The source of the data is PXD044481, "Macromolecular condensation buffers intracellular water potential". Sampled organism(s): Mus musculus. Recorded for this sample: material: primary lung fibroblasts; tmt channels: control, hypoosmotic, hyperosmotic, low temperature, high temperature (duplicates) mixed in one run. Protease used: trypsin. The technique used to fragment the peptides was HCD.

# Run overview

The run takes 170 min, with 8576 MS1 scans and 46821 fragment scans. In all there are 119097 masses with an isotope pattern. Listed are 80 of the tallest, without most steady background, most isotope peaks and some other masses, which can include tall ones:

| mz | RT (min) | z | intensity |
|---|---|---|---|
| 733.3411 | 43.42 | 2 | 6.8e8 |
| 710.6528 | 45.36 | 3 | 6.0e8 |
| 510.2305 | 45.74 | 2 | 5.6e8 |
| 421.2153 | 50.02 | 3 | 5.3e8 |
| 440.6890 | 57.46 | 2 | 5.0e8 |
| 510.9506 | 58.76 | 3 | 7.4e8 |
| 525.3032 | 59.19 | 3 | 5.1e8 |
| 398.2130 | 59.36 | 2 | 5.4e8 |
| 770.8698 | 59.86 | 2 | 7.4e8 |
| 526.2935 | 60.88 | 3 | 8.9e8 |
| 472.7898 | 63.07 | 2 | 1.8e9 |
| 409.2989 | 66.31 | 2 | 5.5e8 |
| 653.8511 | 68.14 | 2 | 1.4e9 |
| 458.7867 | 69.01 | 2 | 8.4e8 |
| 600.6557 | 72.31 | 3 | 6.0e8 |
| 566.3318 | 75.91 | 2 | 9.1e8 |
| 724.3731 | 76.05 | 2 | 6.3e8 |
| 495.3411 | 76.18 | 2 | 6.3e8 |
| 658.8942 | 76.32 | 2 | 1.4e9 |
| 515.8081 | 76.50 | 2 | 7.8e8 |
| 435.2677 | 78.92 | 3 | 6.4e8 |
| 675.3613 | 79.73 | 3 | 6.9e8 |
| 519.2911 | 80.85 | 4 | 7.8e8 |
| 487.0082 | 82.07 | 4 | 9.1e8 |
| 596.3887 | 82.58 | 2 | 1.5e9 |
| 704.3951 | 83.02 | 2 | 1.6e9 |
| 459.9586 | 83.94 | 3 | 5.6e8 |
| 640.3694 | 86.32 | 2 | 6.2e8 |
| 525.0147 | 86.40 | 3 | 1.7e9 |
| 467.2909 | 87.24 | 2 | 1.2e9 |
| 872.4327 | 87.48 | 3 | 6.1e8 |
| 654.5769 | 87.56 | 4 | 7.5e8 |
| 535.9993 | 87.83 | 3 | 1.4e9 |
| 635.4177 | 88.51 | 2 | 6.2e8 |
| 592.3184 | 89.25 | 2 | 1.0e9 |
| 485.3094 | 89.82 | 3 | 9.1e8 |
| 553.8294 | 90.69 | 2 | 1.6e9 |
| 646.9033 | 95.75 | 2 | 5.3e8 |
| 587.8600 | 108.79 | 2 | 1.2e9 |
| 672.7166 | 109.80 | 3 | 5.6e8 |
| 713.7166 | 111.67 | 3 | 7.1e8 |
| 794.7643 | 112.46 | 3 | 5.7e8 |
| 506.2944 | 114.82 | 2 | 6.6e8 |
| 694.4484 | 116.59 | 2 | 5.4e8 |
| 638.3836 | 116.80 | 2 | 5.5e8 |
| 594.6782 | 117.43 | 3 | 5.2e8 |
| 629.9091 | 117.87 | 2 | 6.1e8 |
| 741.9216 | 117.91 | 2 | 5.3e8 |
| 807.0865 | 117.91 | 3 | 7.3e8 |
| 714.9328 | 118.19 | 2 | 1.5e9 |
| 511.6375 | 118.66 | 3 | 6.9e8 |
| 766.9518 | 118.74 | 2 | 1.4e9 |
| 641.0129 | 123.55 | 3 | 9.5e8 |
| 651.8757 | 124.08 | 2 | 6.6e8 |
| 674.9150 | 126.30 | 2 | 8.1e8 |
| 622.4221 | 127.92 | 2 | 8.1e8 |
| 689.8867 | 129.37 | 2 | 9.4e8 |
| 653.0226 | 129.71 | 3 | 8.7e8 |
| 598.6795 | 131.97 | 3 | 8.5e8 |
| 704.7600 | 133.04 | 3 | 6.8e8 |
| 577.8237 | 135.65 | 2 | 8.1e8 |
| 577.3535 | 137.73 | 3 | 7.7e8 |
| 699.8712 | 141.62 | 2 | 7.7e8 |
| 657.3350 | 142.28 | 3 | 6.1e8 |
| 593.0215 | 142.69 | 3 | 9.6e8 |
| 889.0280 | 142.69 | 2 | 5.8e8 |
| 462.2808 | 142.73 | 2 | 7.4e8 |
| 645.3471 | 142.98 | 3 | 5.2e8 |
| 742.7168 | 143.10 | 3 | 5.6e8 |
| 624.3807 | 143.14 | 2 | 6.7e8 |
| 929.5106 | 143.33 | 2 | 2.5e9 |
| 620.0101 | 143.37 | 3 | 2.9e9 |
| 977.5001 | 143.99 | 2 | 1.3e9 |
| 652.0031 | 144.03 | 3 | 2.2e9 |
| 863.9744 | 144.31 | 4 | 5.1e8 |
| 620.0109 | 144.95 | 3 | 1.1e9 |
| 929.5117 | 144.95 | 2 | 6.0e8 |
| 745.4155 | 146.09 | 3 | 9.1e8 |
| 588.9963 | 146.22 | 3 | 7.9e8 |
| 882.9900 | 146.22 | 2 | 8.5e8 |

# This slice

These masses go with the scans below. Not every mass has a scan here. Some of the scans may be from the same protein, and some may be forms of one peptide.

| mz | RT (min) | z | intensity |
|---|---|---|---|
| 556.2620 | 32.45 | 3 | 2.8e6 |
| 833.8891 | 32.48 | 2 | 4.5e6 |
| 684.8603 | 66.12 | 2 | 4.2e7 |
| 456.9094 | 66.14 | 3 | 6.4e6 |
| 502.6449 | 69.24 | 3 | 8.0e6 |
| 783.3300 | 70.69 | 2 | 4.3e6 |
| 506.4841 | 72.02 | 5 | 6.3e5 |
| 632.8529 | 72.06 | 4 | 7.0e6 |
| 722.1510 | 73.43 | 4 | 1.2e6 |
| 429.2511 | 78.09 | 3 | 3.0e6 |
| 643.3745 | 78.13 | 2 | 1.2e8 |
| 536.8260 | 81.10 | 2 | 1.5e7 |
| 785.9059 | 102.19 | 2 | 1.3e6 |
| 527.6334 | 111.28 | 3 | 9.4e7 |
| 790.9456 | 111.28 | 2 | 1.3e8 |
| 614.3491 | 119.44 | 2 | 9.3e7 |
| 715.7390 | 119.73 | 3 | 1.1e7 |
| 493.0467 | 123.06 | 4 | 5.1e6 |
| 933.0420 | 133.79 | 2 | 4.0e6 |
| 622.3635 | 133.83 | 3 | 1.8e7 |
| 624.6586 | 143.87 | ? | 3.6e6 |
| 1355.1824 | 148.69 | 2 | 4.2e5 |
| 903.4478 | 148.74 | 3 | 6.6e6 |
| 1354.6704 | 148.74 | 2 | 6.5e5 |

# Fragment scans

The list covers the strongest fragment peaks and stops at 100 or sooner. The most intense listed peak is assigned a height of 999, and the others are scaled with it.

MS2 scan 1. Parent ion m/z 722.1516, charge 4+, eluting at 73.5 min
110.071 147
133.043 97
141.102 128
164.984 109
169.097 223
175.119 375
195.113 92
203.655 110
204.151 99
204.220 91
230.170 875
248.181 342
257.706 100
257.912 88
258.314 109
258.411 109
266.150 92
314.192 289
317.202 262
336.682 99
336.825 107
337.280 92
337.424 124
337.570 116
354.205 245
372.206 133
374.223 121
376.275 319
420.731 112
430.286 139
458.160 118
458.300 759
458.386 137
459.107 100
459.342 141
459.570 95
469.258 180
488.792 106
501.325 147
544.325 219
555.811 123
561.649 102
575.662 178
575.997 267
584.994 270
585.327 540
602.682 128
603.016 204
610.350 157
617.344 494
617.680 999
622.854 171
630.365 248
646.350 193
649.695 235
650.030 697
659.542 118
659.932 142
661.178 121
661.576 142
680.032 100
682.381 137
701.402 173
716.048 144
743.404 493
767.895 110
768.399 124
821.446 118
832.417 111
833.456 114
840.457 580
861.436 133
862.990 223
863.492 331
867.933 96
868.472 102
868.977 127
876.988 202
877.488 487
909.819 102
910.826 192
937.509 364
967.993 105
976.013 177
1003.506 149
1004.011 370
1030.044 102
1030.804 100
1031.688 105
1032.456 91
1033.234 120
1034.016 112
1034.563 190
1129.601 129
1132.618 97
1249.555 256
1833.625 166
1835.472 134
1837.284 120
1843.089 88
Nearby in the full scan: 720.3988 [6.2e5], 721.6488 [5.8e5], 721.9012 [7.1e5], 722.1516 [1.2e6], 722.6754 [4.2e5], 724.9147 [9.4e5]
What it could be:
#1 (+229.16)-SGPRPPLPPDRPGAGAPPPPPPSTSVR picked at isotope +2 (90%)
Source protein: WAS/WASL-interacting protein family member 1 (Wipf1, Q8K1I7)
Identified fragments:
mz,ion
617.680,b17+++ isotope
230.170,cleaved tag
650.030,b18+++ isotope
840.457,y8
585.327,b16+++ isotope
617.344,b17+++
743.404,y7
877.488,b16++ isotope
175.119,y1
937.509,y9
314.192,b4++
584.994,b16+++
317.202,b1
354.205,b5-NH3++
649.695,b18+++
876.988,b16++
646.350,y6
1034.563,y10
469.258,y9++
610.350,b4-NH3
372.206,y7++
868.977,b16-NH3++ isotope
374.223,b2
420.731,y8++
868.472,b16-NH3++
266.150,y5-H2O++

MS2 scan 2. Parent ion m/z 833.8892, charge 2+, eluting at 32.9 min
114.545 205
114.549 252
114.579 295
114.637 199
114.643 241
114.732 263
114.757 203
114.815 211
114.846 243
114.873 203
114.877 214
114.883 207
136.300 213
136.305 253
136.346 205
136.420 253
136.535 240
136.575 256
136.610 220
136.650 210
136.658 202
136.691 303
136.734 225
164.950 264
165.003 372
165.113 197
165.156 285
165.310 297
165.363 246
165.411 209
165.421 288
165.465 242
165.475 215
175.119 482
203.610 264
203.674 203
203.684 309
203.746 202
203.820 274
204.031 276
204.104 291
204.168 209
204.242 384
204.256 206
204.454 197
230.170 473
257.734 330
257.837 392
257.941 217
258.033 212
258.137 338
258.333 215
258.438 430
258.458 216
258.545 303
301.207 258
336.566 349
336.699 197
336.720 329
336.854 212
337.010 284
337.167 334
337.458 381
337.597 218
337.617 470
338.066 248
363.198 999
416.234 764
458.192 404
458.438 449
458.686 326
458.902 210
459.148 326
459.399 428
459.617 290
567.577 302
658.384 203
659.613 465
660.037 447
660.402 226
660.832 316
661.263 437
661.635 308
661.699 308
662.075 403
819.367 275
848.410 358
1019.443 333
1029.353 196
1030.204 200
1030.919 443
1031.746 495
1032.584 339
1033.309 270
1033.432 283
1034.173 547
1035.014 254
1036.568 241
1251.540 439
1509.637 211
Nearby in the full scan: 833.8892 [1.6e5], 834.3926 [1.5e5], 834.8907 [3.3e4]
What it could be:
#1 (+229.16)-ADSSNDEAVADTSR (90%)
Source protein: Laminin subunit alpha-4 (Lama4, P97927)
Identified fragments:
mz,ion
363.198,y3
416.234,b2
175.119,y1
230.170,cleaved tag
1251.540,y12
848.410,y8
1019.443,b8
819.367,b6
301.207,b1

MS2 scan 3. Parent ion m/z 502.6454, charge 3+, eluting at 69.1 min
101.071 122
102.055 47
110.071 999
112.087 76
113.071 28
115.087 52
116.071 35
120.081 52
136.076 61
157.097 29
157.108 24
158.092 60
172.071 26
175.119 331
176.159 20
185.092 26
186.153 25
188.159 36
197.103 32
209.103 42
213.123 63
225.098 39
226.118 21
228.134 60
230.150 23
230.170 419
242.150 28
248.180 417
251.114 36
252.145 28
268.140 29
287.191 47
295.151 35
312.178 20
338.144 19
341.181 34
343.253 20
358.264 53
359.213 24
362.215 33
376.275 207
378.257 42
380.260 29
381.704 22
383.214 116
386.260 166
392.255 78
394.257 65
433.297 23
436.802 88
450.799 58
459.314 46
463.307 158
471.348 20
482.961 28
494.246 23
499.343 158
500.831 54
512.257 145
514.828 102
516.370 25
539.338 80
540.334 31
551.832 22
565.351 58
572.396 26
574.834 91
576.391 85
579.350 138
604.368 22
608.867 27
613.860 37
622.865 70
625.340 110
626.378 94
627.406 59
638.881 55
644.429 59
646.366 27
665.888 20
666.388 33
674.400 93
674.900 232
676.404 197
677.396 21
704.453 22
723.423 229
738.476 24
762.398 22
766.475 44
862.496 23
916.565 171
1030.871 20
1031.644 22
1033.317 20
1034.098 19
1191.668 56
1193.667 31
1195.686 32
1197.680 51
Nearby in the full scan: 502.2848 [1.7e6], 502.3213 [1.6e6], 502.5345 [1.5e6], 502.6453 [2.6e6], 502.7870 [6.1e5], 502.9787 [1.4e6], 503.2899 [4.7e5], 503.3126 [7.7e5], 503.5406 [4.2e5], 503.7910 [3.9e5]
What it could be:
#1 (+229.16)-GVLQRPSYK(+229.16) (99%)
Source protein: Segment polarity protein dishevelled homolog DVL-3 (Dvl3, Q61062)
Identified fragments:
mz,ion
230.170,cleaved tag
723.423,y4
376.275,y1
386.260,b2
499.343,b3
101.071,Q immonium
539.338,y2
392.255,b5++
112.087,R-NH3 immonium
136.076,Y immonium
627.406,b4
358.264,a2
287.191,b1
766.475,b5-NH3
362.215,y4++
862.496,y5-NH3
551.832,y7-H2O++
471.348,a3

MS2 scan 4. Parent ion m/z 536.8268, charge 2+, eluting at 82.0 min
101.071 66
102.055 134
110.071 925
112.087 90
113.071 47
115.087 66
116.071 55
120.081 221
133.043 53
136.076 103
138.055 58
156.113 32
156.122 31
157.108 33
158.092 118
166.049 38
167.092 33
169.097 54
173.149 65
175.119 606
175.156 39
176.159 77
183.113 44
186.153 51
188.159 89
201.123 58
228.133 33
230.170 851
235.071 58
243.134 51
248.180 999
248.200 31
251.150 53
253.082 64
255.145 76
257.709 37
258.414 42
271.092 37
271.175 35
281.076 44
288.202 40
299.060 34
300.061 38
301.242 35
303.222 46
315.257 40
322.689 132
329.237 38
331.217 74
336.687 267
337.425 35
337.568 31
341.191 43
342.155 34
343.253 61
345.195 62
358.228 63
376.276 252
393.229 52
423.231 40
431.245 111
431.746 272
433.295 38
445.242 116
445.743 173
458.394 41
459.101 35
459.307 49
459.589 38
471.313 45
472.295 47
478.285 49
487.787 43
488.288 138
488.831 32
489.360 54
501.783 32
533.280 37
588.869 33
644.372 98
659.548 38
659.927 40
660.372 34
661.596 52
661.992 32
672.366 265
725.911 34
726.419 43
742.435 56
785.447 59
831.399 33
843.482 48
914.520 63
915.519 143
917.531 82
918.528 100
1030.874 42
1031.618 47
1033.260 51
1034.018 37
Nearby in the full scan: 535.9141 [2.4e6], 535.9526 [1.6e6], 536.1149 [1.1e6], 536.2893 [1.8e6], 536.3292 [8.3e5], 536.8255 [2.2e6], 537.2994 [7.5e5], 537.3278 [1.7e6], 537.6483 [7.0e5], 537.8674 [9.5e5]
What it could be:
#1 (+229.16)-TFGHLLR (85%)
#2 other (15%)
Source protein: 26S proteasome non-ATPase regulatory subunit 2 (Psmd2, Q8VDM4)
Identified fragments:
mz,ion
110.071,H immonium
230.170,cleaved tag
175.119,y1
336.687,b4++
672.366,b4
120.081,F immonium
158.092,y1-NH3
644.372,a4
112.087,R-NH3 immonium
331.217,b1
785.447,b5
742.435,y6
393.229,b5++
478.285,b2
303.222,a1
288.202,y2
271.175,y2-NH3
342.155,int(FGH)
157.108,y1-H2O

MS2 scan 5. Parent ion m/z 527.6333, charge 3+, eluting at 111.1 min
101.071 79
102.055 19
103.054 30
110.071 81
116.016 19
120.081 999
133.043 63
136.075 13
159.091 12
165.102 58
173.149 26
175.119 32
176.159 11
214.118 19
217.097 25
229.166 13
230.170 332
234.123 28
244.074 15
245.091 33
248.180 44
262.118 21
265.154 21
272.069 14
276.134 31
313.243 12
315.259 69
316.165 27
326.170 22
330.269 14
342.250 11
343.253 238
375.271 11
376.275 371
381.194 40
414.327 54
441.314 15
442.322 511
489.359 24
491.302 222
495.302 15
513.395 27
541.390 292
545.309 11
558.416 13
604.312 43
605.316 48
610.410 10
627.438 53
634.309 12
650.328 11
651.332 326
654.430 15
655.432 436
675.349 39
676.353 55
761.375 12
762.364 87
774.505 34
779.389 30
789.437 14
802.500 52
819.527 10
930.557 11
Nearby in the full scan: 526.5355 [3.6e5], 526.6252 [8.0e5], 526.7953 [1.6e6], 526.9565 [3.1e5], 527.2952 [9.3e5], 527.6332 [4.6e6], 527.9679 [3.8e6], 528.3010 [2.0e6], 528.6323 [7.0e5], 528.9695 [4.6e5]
What it could be:
#1 (+229.16)-LVVNFQC(+57.02)DK(+229.16) (99%)
Source protein: Protein-glutamine gamma-glutamyltransferase 2 (Tgm2, P21981)
Identified fragments:
mz,ion
120.081,F immonium
442.322,b2
655.432,b4
376.275,y1
230.170,cleaved tag
651.332,y3
541.390,b3
343.253,b1
491.302,y2
762.364,y4-NH3
101.071,Q immonium
315.259,a1
133.043,C(cam) immonium
414.327,a2
627.438,a4
802.500,b5
381.194,y4-H2O++
774.505,a5
276.134,int(FQ)
779.389,y4
234.123,int(NF-CO)
513.395,a3
326.170,y3++
262.118,int(NF)
214.118,int(VN)
761.375,y4-H2O
634.309,y3-NH3
930.557,b6

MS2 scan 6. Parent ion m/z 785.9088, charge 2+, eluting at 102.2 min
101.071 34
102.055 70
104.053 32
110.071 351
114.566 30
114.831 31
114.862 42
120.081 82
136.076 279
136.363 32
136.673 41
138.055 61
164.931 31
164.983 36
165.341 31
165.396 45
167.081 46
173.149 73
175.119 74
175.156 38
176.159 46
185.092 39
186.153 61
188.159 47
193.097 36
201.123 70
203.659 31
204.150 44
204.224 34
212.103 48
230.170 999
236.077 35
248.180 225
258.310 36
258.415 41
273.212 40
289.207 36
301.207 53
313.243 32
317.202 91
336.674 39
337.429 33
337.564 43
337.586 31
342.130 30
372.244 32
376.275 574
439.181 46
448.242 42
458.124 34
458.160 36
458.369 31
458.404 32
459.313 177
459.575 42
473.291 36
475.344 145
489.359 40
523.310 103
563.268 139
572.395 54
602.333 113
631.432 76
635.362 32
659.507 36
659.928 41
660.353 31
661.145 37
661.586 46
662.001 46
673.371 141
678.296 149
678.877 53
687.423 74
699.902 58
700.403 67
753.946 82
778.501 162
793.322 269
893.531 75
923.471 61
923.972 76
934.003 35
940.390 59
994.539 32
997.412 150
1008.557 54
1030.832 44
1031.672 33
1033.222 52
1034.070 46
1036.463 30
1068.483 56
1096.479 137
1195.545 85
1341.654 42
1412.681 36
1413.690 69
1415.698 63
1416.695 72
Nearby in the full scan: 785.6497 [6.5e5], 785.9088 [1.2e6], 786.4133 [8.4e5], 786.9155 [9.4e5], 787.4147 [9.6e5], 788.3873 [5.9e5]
What it could be:
#1 (+229.16)-SMDDDFGVVK(+229.16) (99%)
Source protein: Segment polarity protein dishevelled homolog DVL-3 (Dvl3, Q61062)
Identified fragments:
mz,ion
230.170,cleaved tag
376.275,y1
793.322,b5
778.501,y5
997.412,b7
678.296,b4
475.344,y2
563.268,b3
1096.479,b8
317.202,b1
1195.545,b9
120.081,F immonium
631.432,y4
893.531,y6
940.390,b6
1068.483,a8
1008.557,y7
448.242,b2
289.207,a1
104.053,M immonium

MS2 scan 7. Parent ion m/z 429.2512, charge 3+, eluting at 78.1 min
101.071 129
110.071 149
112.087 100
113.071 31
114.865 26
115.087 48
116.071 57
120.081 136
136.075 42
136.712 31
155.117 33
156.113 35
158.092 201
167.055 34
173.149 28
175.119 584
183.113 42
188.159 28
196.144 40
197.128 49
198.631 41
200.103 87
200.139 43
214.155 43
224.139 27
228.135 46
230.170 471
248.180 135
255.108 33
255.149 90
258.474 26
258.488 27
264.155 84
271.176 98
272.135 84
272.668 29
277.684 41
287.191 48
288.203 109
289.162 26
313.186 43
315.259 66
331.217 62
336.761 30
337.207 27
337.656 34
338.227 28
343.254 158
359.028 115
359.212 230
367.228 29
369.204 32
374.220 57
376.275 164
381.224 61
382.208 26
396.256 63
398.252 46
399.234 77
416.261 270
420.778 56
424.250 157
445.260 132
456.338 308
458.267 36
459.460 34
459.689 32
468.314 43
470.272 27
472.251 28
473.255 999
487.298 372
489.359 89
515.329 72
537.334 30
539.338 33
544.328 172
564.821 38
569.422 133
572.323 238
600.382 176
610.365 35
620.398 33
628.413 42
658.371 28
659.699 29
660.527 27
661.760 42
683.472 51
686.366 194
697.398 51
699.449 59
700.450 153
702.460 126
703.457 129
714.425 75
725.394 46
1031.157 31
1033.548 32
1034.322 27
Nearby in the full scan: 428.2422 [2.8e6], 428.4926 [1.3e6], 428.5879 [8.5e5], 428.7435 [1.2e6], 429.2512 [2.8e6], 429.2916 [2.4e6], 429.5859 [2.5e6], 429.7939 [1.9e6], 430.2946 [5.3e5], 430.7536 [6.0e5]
What it could be:
#1 (+229.16)-ENVNLAQIR (99%)
Source protein: Coatomer subunit delta (Arcn1, Q5XJY5)
Identified fragments:
mz,ion
473.255,b2
175.119,y1
230.170,cleaved tag
487.298,y4
416.261,y3
572.323,b3
359.212,b1
158.092,y1-NH3
686.366,b4
600.382,y5
544.328,a3
445.260,a2
101.071,Q immonium
288.203,y2
112.087,R-NH3 immonium
271.176,y2-NH3
200.103,int(AQ)
399.234,y3-NH3
714.425,y6
331.217,a1
697.398,y6-NH3
398.252,y3-H2O
228.135,int(NL)
200.139,int(NL-CO)
313.186,int(LAQ)
658.371,a4
470.272,y4-NH3

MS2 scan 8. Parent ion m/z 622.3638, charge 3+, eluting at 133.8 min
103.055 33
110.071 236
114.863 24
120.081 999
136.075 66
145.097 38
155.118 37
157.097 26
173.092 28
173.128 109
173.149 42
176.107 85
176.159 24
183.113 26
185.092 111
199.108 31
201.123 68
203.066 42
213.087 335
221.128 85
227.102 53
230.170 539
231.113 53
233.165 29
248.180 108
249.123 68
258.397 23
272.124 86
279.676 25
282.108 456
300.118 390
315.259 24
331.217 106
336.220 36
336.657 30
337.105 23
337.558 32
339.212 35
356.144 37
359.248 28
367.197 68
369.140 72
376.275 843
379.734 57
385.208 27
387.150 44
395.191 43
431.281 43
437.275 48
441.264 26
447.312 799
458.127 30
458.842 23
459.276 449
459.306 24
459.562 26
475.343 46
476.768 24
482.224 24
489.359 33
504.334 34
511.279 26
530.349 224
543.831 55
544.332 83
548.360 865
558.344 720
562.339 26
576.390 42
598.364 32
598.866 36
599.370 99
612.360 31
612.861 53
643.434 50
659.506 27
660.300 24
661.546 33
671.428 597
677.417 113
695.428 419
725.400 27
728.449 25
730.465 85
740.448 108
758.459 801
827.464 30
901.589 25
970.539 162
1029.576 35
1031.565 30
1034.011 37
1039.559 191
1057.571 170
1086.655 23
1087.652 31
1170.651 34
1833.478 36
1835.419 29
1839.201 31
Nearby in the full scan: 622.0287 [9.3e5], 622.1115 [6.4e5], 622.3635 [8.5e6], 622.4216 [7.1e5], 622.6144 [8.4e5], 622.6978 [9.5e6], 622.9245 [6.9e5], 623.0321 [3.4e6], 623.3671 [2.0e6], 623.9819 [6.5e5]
What it could be:
#1 (+229.16)-TQVLSPDSLFTAK(+229.16) (99%)
Source protein: Afadin (Afdn, Q9QZQ1)
Identified fragments:
mz,ion
120.081,F immonium
548.360,y3
376.275,y1
758.459,b5
447.312,y2
558.344,b3
671.428,b4
230.170,cleaved tag
282.108,int(SPD-H2O)
459.276,b2
695.428,y4
300.118,int(SPD)
213.087,int(PD)
530.349,a3
1039.559,b8-H2O
1057.571,b8
970.539,b7
677.417,y4-H2O
185.092,int(SP)
173.128,int(LS-CO)
740.448,b5-H2O
331.217,b1
221.128,int(FT-CO)
730.465,a5
201.123,int(LS)
249.123,int(FT)
231.113,int(FT-H2O)
643.434,a4
387.150,int(SPDS)
431.281,a2
203.066,int(DS)
145.097,int(TA-CO)
339.212,y4-H2O++
1029.576,a8
1170.651,b9
173.092,int(TA)
359.248,y1-NH3
157.097,int(SP-CO)
183.113,int(LS-H2O)
441.264,b2-H2O

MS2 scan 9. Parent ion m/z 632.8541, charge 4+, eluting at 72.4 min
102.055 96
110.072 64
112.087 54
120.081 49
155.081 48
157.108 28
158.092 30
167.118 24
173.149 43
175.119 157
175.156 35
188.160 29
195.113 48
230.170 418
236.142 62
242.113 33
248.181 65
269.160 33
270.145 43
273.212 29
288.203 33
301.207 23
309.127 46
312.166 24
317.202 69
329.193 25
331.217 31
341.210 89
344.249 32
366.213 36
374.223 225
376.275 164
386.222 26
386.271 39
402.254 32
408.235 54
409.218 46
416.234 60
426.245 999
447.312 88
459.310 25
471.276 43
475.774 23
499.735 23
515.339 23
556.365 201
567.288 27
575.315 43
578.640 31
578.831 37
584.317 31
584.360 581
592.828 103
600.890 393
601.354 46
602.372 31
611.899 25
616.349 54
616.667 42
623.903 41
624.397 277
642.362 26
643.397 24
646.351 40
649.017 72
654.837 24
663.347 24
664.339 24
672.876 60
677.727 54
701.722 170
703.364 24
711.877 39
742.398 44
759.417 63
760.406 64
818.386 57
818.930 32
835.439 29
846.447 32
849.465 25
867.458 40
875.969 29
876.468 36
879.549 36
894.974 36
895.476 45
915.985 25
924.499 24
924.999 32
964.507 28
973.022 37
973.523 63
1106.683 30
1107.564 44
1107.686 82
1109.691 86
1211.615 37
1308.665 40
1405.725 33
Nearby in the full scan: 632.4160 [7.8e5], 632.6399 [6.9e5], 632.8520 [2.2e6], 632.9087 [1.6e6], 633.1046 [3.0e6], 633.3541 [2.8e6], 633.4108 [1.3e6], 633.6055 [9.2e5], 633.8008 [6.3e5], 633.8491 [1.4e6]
What it could be:
#1 (+229.16)-SGPLPPPPSERPPPPVRDPPGR (90%)
Source protein: WAS/WASL-interacting protein family member 1 (Wipf1, Q8K1I7)
Identified fragments:
mz,ion
426.245,y4
584.360,b4
230.170,cleaved tag
374.223,b2
556.365,a4
701.722,b18+++
175.119,y1
592.828,y11++
102.055,E immonium
649.017,y18+++
317.202,b1
973.523,y9-NH3
672.876,b11++
408.235,y4-H2O
112.087,R-NH3 immonium
155.081,int(GP)
195.113,int(PP)
409.218,y4-NH3
471.276,b3
616.667,y17+++
867.458,y16-NH3++
973.022,y18++
876.468,y8-NH3
818.930,y15-NH3++
924.999,y17++ isotope
584.317,y16+++
158.092,y1-NH3
875.969,y16++
964.507,y18-NH3++
157.108,y1-H2O
567.288,int(PPSER)
915.985,y17-NH3++
329.193,y3
312.166,y3-NH3
664.339,int(PPPSER)
167.118,int(PP-CO)
924.499,y17++

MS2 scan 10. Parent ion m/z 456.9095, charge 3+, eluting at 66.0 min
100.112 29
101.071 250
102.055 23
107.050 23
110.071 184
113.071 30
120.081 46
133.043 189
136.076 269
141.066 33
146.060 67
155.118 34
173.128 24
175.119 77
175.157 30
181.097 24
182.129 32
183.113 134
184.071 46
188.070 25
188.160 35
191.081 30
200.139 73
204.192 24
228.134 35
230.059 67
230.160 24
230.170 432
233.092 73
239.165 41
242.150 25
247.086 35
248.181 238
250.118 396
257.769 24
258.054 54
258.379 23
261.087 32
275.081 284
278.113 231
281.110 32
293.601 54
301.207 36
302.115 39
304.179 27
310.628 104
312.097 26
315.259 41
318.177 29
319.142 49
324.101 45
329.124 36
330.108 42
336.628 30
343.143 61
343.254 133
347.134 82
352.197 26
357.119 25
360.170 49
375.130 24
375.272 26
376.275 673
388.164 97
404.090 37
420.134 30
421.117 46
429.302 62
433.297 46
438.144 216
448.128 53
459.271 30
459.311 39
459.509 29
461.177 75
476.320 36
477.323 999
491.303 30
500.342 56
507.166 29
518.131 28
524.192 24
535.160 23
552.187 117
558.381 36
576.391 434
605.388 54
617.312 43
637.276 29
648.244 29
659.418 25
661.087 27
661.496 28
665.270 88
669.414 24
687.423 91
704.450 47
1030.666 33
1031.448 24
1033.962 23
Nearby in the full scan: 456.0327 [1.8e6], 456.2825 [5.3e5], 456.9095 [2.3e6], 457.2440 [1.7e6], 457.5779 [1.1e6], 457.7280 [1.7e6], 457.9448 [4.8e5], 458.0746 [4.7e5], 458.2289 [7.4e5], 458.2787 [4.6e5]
What it could be:
#1 NYC(+57.02)NIQVTK(+229.16) (99%)
Source protein: Coatomer subunit delta (Arcn1, Q5XJY5)
Identified fragments:
mz,ion
477.323,y2
376.275,y1
576.391,y3
230.170,cleaved tag
250.118,a2
275.081,int(C(+57.02)N)
136.076,Y immonium
101.071,Q immonium
278.113,b2
438.144,b3
133.043,C(cam) immonium
552.187,b4
388.164,int(C(+57.02)NI)
687.423,y4-NH3
665.270,b5
200.139,int(NI-CO)
704.450,y4
421.117,b3-NH3
324.101,int(YC(+57.02))
239.165,y2++
459.311,y2-H2O
558.381,y3-H2O
228.134,int(NI)
247.086,int(C(+57.02)N-CO)
261.087,b2-NH3
420.134,b3-H2O
637.276,a5
648.244,b5-NH3
242.150,int(IQ)
230.160,y2-H2O++
524.192,a4
535.160,b4-NH3

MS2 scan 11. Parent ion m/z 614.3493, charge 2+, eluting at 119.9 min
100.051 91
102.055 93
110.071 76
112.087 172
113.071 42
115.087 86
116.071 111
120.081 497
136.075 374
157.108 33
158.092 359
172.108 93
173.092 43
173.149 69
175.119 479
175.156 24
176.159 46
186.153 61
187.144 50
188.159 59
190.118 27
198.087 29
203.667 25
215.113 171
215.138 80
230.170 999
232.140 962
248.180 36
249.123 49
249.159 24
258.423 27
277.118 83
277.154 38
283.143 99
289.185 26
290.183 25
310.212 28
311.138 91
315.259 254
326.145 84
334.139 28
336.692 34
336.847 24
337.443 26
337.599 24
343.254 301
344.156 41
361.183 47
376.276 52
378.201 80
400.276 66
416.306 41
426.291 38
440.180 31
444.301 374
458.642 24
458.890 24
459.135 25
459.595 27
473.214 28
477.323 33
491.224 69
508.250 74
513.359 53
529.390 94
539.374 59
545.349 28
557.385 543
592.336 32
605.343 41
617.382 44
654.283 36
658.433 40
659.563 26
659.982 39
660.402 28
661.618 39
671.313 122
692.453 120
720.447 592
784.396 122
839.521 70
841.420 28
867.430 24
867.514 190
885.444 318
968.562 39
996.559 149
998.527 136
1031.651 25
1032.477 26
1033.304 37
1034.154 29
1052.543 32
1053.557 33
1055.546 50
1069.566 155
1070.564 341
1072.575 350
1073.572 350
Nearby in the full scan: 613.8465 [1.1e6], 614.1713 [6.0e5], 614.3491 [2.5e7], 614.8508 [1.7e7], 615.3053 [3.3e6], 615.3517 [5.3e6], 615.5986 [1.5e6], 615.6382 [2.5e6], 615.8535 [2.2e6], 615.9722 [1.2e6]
What it could be:
#1 (+229.16)-LTLYFEGR (99%)
Source protein: Protein-glutamine gamma-glutamyltransferase 2 (Tgm2, P21981)
Identified fragments:
mz,ion
230.170,cleaved tag
232.140,y2
720.447,b4
557.385,b3
120.081,F immonium
175.119,y1
136.075,Y immonium
444.301,b2
158.092,y1-NH3
885.444,y7
343.254,b1
315.259,a1
867.514,b5
112.087,R-NH3 immonium
215.113,y2-NH3
996.559,b6
784.396,y6
671.313,y5
692.453,a4
283.143,int(YF-CO)
529.390,a3
102.055,E immonium
311.138,int(YF)
277.118,int(FE)
215.138,int(TL)
378.201,int(TLY)
508.250,y4
839.521,a5
491.224,y4-NH3
539.374,b3-H2O
187.144,int(TL-CO)
249.123,int(FE-CO)
361.183,y3
416.306,a2
344.156,y3-NH3
605.343,precursor-H2O++
968.562,a6
426.291,b2-H2O
277.154,int(LY)
654.283,y5-NH3
157.108,y1-H2O
440.180,int(YFE)
334.139,int(FEG)
867.430,y7-H2O
249.159,int(LY-CO)

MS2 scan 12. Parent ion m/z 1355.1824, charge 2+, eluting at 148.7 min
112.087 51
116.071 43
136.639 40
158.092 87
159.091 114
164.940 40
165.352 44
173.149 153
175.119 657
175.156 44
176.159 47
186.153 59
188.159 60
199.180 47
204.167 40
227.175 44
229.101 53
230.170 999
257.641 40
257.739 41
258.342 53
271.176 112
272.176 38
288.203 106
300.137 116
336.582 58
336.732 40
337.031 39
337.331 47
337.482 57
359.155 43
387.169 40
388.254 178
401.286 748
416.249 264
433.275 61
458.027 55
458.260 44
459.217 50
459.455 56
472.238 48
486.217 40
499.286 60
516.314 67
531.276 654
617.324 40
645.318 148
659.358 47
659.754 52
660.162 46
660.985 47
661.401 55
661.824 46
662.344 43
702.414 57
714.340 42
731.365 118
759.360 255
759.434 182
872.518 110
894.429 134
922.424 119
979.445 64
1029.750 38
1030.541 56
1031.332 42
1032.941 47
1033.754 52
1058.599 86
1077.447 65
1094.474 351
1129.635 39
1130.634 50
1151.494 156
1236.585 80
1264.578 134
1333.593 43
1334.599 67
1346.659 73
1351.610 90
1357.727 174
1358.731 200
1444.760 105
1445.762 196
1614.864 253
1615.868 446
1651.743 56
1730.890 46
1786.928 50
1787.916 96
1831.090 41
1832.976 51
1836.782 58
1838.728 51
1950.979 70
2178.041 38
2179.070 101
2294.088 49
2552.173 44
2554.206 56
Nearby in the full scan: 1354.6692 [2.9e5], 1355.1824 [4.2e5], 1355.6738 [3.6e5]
What it could be:
#1 (+229.16)-WDNNYGDGISPMAWIGSVDILR picked at isotope +1 (90%)
Source protein: Protein-glutamine gamma-glutamyltransferase 2 (Tgm2, P21981)
Identified fragments:
mz,ion
230.170,cleaved tag
401.286,y3
175.119,y1
531.276,b2
1615.868,y15 isotope
1094.474,b7
416.249,b1
759.360,b4
1614.864,y15
1358.731,y12 isotope
1445.762,y13 isotope
759.434,y7
388.254,a1
1357.727,y12
1151.494,b8
645.318,b3
1264.578,b9
894.429,a5
922.424,b5
731.365,a4
300.137,int(PMA)
159.091,W immonium
271.176,y2-NH3
872.518,y8
288.203,y2
1444.760,y13
1787.916,y17 isotope
1351.610,b10
158.092,y1-NH3
1058.599,y9
1236.585,a9
516.314,y4
1334.599,b10-H2O isotope
1077.447,b7-NH3
979.445,b6
499.286,y4-NH3
702.414,y6
229.101,int(PM)
112.087,R-NH3 immonium
1130.634,y10 isotope
1786.928,y17
199.180,int(IL-CO)
227.175,int(IL)
359.155,int(GSVD)
1333.593,b10-H2O
617.324,a3
486.217,int(PMAW)
387.169,int(SPMA)
1129.635,y10

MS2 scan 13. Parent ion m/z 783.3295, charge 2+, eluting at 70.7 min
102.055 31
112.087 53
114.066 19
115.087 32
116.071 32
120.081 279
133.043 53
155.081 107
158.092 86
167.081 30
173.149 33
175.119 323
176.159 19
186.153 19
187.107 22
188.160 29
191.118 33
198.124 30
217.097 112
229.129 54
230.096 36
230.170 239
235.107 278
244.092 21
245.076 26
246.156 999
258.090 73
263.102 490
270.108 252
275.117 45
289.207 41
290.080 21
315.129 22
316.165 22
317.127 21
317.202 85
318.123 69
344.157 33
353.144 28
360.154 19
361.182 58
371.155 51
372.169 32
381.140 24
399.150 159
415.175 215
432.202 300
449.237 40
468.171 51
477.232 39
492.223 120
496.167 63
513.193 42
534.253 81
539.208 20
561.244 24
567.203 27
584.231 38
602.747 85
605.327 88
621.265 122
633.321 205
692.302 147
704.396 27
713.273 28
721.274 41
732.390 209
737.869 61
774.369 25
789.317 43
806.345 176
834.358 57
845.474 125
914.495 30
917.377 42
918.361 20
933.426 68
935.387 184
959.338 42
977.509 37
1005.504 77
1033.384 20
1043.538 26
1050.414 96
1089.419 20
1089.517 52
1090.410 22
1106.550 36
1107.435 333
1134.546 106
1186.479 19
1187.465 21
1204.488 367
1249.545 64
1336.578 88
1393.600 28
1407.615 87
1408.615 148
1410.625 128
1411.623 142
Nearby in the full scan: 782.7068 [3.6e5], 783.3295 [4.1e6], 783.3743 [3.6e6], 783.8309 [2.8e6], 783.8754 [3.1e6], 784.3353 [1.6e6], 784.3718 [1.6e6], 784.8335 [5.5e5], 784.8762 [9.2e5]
What it could be: unidentified
Some peaks fit a peptide that may have been co-isolated: (+229.16)-SC(+57.02)GVVLC(+57.02)EPC(+57.02)R (2+, m/z 783.38): y1 175.119, y3 432.202, b2 477.232, b3 534.253, y4 561.244, b4 633.321, y5 721.274, b5 732.390, y6 834.358, b6 845.474, y7 933.426, b7 1005.504, y9 1089.517, b8 1134.546, y10 1249.545

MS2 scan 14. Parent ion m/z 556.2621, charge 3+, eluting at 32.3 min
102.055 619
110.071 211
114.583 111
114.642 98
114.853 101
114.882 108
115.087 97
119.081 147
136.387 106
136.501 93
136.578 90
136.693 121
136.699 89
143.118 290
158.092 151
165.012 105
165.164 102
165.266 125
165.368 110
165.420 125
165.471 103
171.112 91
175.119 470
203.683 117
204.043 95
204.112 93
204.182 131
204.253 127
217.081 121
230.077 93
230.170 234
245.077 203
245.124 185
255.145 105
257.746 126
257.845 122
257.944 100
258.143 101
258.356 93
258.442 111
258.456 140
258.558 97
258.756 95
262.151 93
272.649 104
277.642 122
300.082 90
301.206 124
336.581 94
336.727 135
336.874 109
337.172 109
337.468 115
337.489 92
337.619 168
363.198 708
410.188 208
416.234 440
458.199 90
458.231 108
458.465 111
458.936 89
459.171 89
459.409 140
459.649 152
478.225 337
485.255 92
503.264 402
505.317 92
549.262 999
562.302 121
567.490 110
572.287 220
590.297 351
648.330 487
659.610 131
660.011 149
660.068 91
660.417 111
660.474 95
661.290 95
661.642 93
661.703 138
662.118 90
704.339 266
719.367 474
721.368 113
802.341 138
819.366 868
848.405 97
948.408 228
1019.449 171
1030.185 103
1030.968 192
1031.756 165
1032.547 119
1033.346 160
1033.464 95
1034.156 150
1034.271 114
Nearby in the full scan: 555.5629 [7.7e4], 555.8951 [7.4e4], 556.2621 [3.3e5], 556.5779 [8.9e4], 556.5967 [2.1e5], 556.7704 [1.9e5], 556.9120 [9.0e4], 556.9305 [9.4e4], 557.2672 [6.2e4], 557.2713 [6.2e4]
The same neutral mass as scan 2, at another charge. Shared peaks include scan 2's b1, b2, b6, b8, y1, y3 and y8.
What it could be:
#1 (+229.16)-ADSSNDEAVADTSR (99%)
Source protein: Laminin subunit alpha-4 (Lama4, P97927)
Identified fragments:
mz,ion
549.262,y5
819.366,b6
363.198,y3
102.055,E immonium
648.330,y6
719.367,y7
175.119,y1
416.234,b2
503.264,b3
590.297,b4
478.225,y4
143.118,int(AV-CO)
704.339,b5
230.170,cleaved tag
948.408,b7
572.287,b4-H2O
245.077,int(DE)
245.124,y2-NH3
1019.449,b8
158.092,y1-NH3
802.341,b6-NH3
301.206,b1
562.302,a4
217.081,int(DT)
848.405,y8
262.151,y2
230.077,int(ND)
485.255,b3-H2O
171.112,int(AV)

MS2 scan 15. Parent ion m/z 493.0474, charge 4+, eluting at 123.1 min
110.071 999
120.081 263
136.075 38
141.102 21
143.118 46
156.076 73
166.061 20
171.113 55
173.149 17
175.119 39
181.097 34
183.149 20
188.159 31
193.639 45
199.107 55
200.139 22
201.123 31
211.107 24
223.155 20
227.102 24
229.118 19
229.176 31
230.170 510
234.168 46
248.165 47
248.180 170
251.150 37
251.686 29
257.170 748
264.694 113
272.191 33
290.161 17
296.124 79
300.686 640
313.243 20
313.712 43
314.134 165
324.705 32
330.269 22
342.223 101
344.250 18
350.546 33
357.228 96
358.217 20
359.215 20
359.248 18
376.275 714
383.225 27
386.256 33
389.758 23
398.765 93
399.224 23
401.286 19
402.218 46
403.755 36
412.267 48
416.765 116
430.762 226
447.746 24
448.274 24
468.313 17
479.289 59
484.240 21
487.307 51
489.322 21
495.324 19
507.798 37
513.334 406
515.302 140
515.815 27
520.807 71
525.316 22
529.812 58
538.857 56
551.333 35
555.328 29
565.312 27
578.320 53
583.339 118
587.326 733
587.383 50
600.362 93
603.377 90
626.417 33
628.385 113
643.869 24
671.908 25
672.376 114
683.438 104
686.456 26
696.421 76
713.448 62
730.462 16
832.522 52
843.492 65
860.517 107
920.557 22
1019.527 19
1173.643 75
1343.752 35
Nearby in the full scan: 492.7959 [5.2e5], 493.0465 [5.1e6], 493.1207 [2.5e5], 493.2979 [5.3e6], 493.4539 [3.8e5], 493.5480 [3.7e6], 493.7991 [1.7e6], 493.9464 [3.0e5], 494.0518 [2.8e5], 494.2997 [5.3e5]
What it could be:
#1 (+229.16)-RVDLFPTDIGLHK(+229.16) (99%)
Source protein: Protein-glutamine gamma-glutamyltransferase 2 (Tgm2, P21981)
Identified fragments:
mz,ion
110.071,H immonium
257.170,y2++
587.326,b8++
376.275,y1
300.686,b3++
230.170,cleaved tag
513.334,y2
120.081,F immonium
430.762,b5++
314.134,int(PTD)
583.339,b3-NH3
672.376,b10++
860.517,b5
683.438,y4
342.223,y4++
357.228,b4++
398.765,y5++
600.362,b3
296.124,int(PTD-H2O)
696.421,b4-NH3
1173.643,b8
520.807,b7-H2O++
843.492,b5-NH3
713.448,b4
479.289,b6++
529.812,b7++
171.113,int(IG)
199.107,int(PT)
578.320,b8-H2O++
832.522,a5
234.168,b2-H2O++
143.118,int(IG-CO)
193.639,b1++
313.712,y3++
251.150,int(LH)
1343.752,b10
181.097,int(PT-H2O)
626.417,y3
201.123,int(DL-CO)
555.328,y8++
643.869,b9++
399.224,int(DIGL)
484.240,int(PTDIG)
223.155,int(LH-CO)
229.118,int(DL)
495.324,y2-H2O
359.248,y1-NH3
468.313,b2-NH3

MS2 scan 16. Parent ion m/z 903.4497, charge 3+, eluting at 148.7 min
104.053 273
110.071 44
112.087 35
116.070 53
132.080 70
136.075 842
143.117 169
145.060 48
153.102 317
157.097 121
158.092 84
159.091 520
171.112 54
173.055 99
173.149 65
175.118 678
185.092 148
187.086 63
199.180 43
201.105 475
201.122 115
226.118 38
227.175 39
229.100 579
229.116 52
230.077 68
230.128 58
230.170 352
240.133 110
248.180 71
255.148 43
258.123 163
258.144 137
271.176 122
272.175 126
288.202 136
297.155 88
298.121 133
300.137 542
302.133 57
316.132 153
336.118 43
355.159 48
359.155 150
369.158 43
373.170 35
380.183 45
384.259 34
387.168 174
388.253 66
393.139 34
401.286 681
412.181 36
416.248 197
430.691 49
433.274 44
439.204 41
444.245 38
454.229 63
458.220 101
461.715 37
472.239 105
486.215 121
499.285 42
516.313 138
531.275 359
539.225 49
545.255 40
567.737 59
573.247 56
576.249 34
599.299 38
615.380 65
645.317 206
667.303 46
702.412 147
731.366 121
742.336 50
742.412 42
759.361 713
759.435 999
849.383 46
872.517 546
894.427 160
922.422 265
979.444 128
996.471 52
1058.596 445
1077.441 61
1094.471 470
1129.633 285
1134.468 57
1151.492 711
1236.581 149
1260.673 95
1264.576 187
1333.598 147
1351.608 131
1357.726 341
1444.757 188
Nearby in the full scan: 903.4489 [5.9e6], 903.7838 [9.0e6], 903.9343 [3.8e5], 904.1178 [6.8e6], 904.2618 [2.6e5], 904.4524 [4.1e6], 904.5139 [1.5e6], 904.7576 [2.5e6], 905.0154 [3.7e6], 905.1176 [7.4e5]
What it could be:
#1 (+229.16)-WDNNYGDGISPMAWIGSVDILR (99%)
Source protein: Protein-glutamine gamma-glutamyltransferase 2 (Tgm2, P21981)
Identified fragments:
mz,ion
759.435,y7
136.075,Y immonium
759.361,b4
1151.492,b8
401.286,y3
175.118,y1
229.100,int(PM)
872.517,y8
300.137,int(PMA)
159.091,W immonium
201.105,int(PM-CO)
1094.471,b7
1058.596,y9
531.275,b2
230.170,cleaved tag
1357.726,y12
1129.633,y10
104.053,M immonium
922.422,b5
645.317,b3
416.248,b1
1444.757,y13
1264.576,b9
387.168,int(SPMA)
143.117,int(GI-CO)
258.123,int(AW)
894.427,a5
316.132,int(SPM)
359.155,int(GSVD)
1236.581,a9
185.092,int(SP)
702.412,y6
1333.598,b10-H2O
516.313,y4
258.144,int(GIS)
288.202,y2
298.121,int(SPM-H2O)
1351.608,b10
979.444,b6
271.176,y2-NH3
157.097,int(SP-CO)
731.366,a4
486.215,int(PMAW)
201.122,int(IS)
240.133,int(GIS-H2O)
173.055,int(GD)
1260.673,y11
158.092,y1-NH3
230.077,int(DN)
388.253,a1
615.380,y5
1077.441,b7-NH3
230.128,int(AW-CO)
1134.468,b8-NH3
302.133,int(SVD)
171.112,int(GI)
229.116,int(DI)
742.336,b4-NH3
145.060,int(GS)
336.118,int(YGD)
199.180,int(IL-CO)
742.412,y7-NH3
499.285,y4-NH3
227.175,int(IL)
599.299,int(PMAWI)
112.087,R-NH3 immonium
373.170,int(DGIS)
384.259,y3-NH3
393.139,int(YGDG)

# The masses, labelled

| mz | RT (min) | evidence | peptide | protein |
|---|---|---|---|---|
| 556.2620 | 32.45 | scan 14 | (+229.16)-ADSSNDEAVADTSR | Lama4 |
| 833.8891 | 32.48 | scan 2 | (+229.16)-ADSSNDEAVADTSR | Lama4 |
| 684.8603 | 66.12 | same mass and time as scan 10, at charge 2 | NYC(+57.02)NIQVTK(+229.16) | Arcn1 |
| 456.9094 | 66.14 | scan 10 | NYC(+57.02)NIQVTK(+229.16) | Arcn1 |
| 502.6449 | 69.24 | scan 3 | (+229.16)-GVLQRPSYK(+229.16) | Dvl3 |
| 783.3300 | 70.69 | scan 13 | unassigned | - |
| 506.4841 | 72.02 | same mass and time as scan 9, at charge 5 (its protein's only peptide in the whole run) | (+229.16)-SGPLPPPPSERPPPPVRDPPGR | Wipf1 (rests on one peptide) |
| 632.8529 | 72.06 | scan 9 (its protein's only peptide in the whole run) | (+229.16)-SGPLPPPPSERPPPPVRDPPGR | Wipf1 (rests on one peptide) |
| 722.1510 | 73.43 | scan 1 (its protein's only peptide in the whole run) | (+229.16)-SGPRPPLPPDRPGAGAPPPPPPSTSVR picked at isotope +2 | Wipf1 (rests on one peptide) |
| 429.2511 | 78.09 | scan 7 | (+229.16)-ENVNLAQIR | Arcn1 |
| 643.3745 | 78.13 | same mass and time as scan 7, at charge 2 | (+229.16)-ENVNLAQIR | Arcn1 |
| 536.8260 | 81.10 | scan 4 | (+229.16)-TFGHLLR | Psmd2 |
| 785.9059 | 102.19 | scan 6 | (+229.16)-SMDDDFGVVK(+229.16) | Dvl3 |
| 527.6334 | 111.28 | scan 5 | (+229.16)-LVVNFQC(+57.02)DK(+229.16) | Tgm2 |
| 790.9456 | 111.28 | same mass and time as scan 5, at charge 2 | (+229.16)-LVVNFQC(+57.02)DK(+229.16) | Tgm2 |
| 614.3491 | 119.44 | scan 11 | (+229.16)-LTLYFEGR | Tgm2 |
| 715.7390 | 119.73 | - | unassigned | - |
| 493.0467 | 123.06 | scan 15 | (+229.16)-RVDLFPTDIGLHK(+229.16) | Tgm2 |
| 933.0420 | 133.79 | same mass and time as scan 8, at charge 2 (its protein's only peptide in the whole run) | (+229.16)-TQVLSPDSLFTAK(+229.16) | Afdn (rests on one peptide) |
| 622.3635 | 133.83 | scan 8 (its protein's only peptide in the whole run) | (+229.16)-TQVLSPDSLFTAK(+229.16) | Afdn (rests on one peptide) |
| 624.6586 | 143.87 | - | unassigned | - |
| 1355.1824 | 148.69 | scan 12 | (+229.16)-WDNNYGDGISPMAWIGSVDILR picked at isotope +1 | Tgm2 |
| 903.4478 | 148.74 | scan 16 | (+229.16)-WDNNYGDGISPMAWIGSVDILR | Tgm2 |
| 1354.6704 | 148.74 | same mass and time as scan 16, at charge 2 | (+229.16)-WDNNYGDGISPMAWIGSVDILR | Tgm2 |

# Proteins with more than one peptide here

- Scans 1 and 9: 2 peptides of WAS/WASL-interacting protein family member 1 (Wipf1, Q8K1I7). These scans cover residues 344-365 and 402-428 of its 493 residues.
- Scans 3 and 6: 2 peptides of Segment polarity protein dishevelled homolog DVL-3 (Dvl3, Q61062). These scans cover residues 35-43 and 48-57 of its 716 residues.
- Scans 5, 11, 12, 15 and 16: 4 peptides of Protein-glutamine gamma-glutamyltransferase 2 (Tgm2, P21981). These scans cover residues 41-48, 241-262 and 650-671 of its 686 residues.
- Scans 7 and 10: 2 peptides of Coatomer subunit delta (Arcn1, Q5XJY5). These scans cover residues 123-131 and 477-485 of its 511 residues.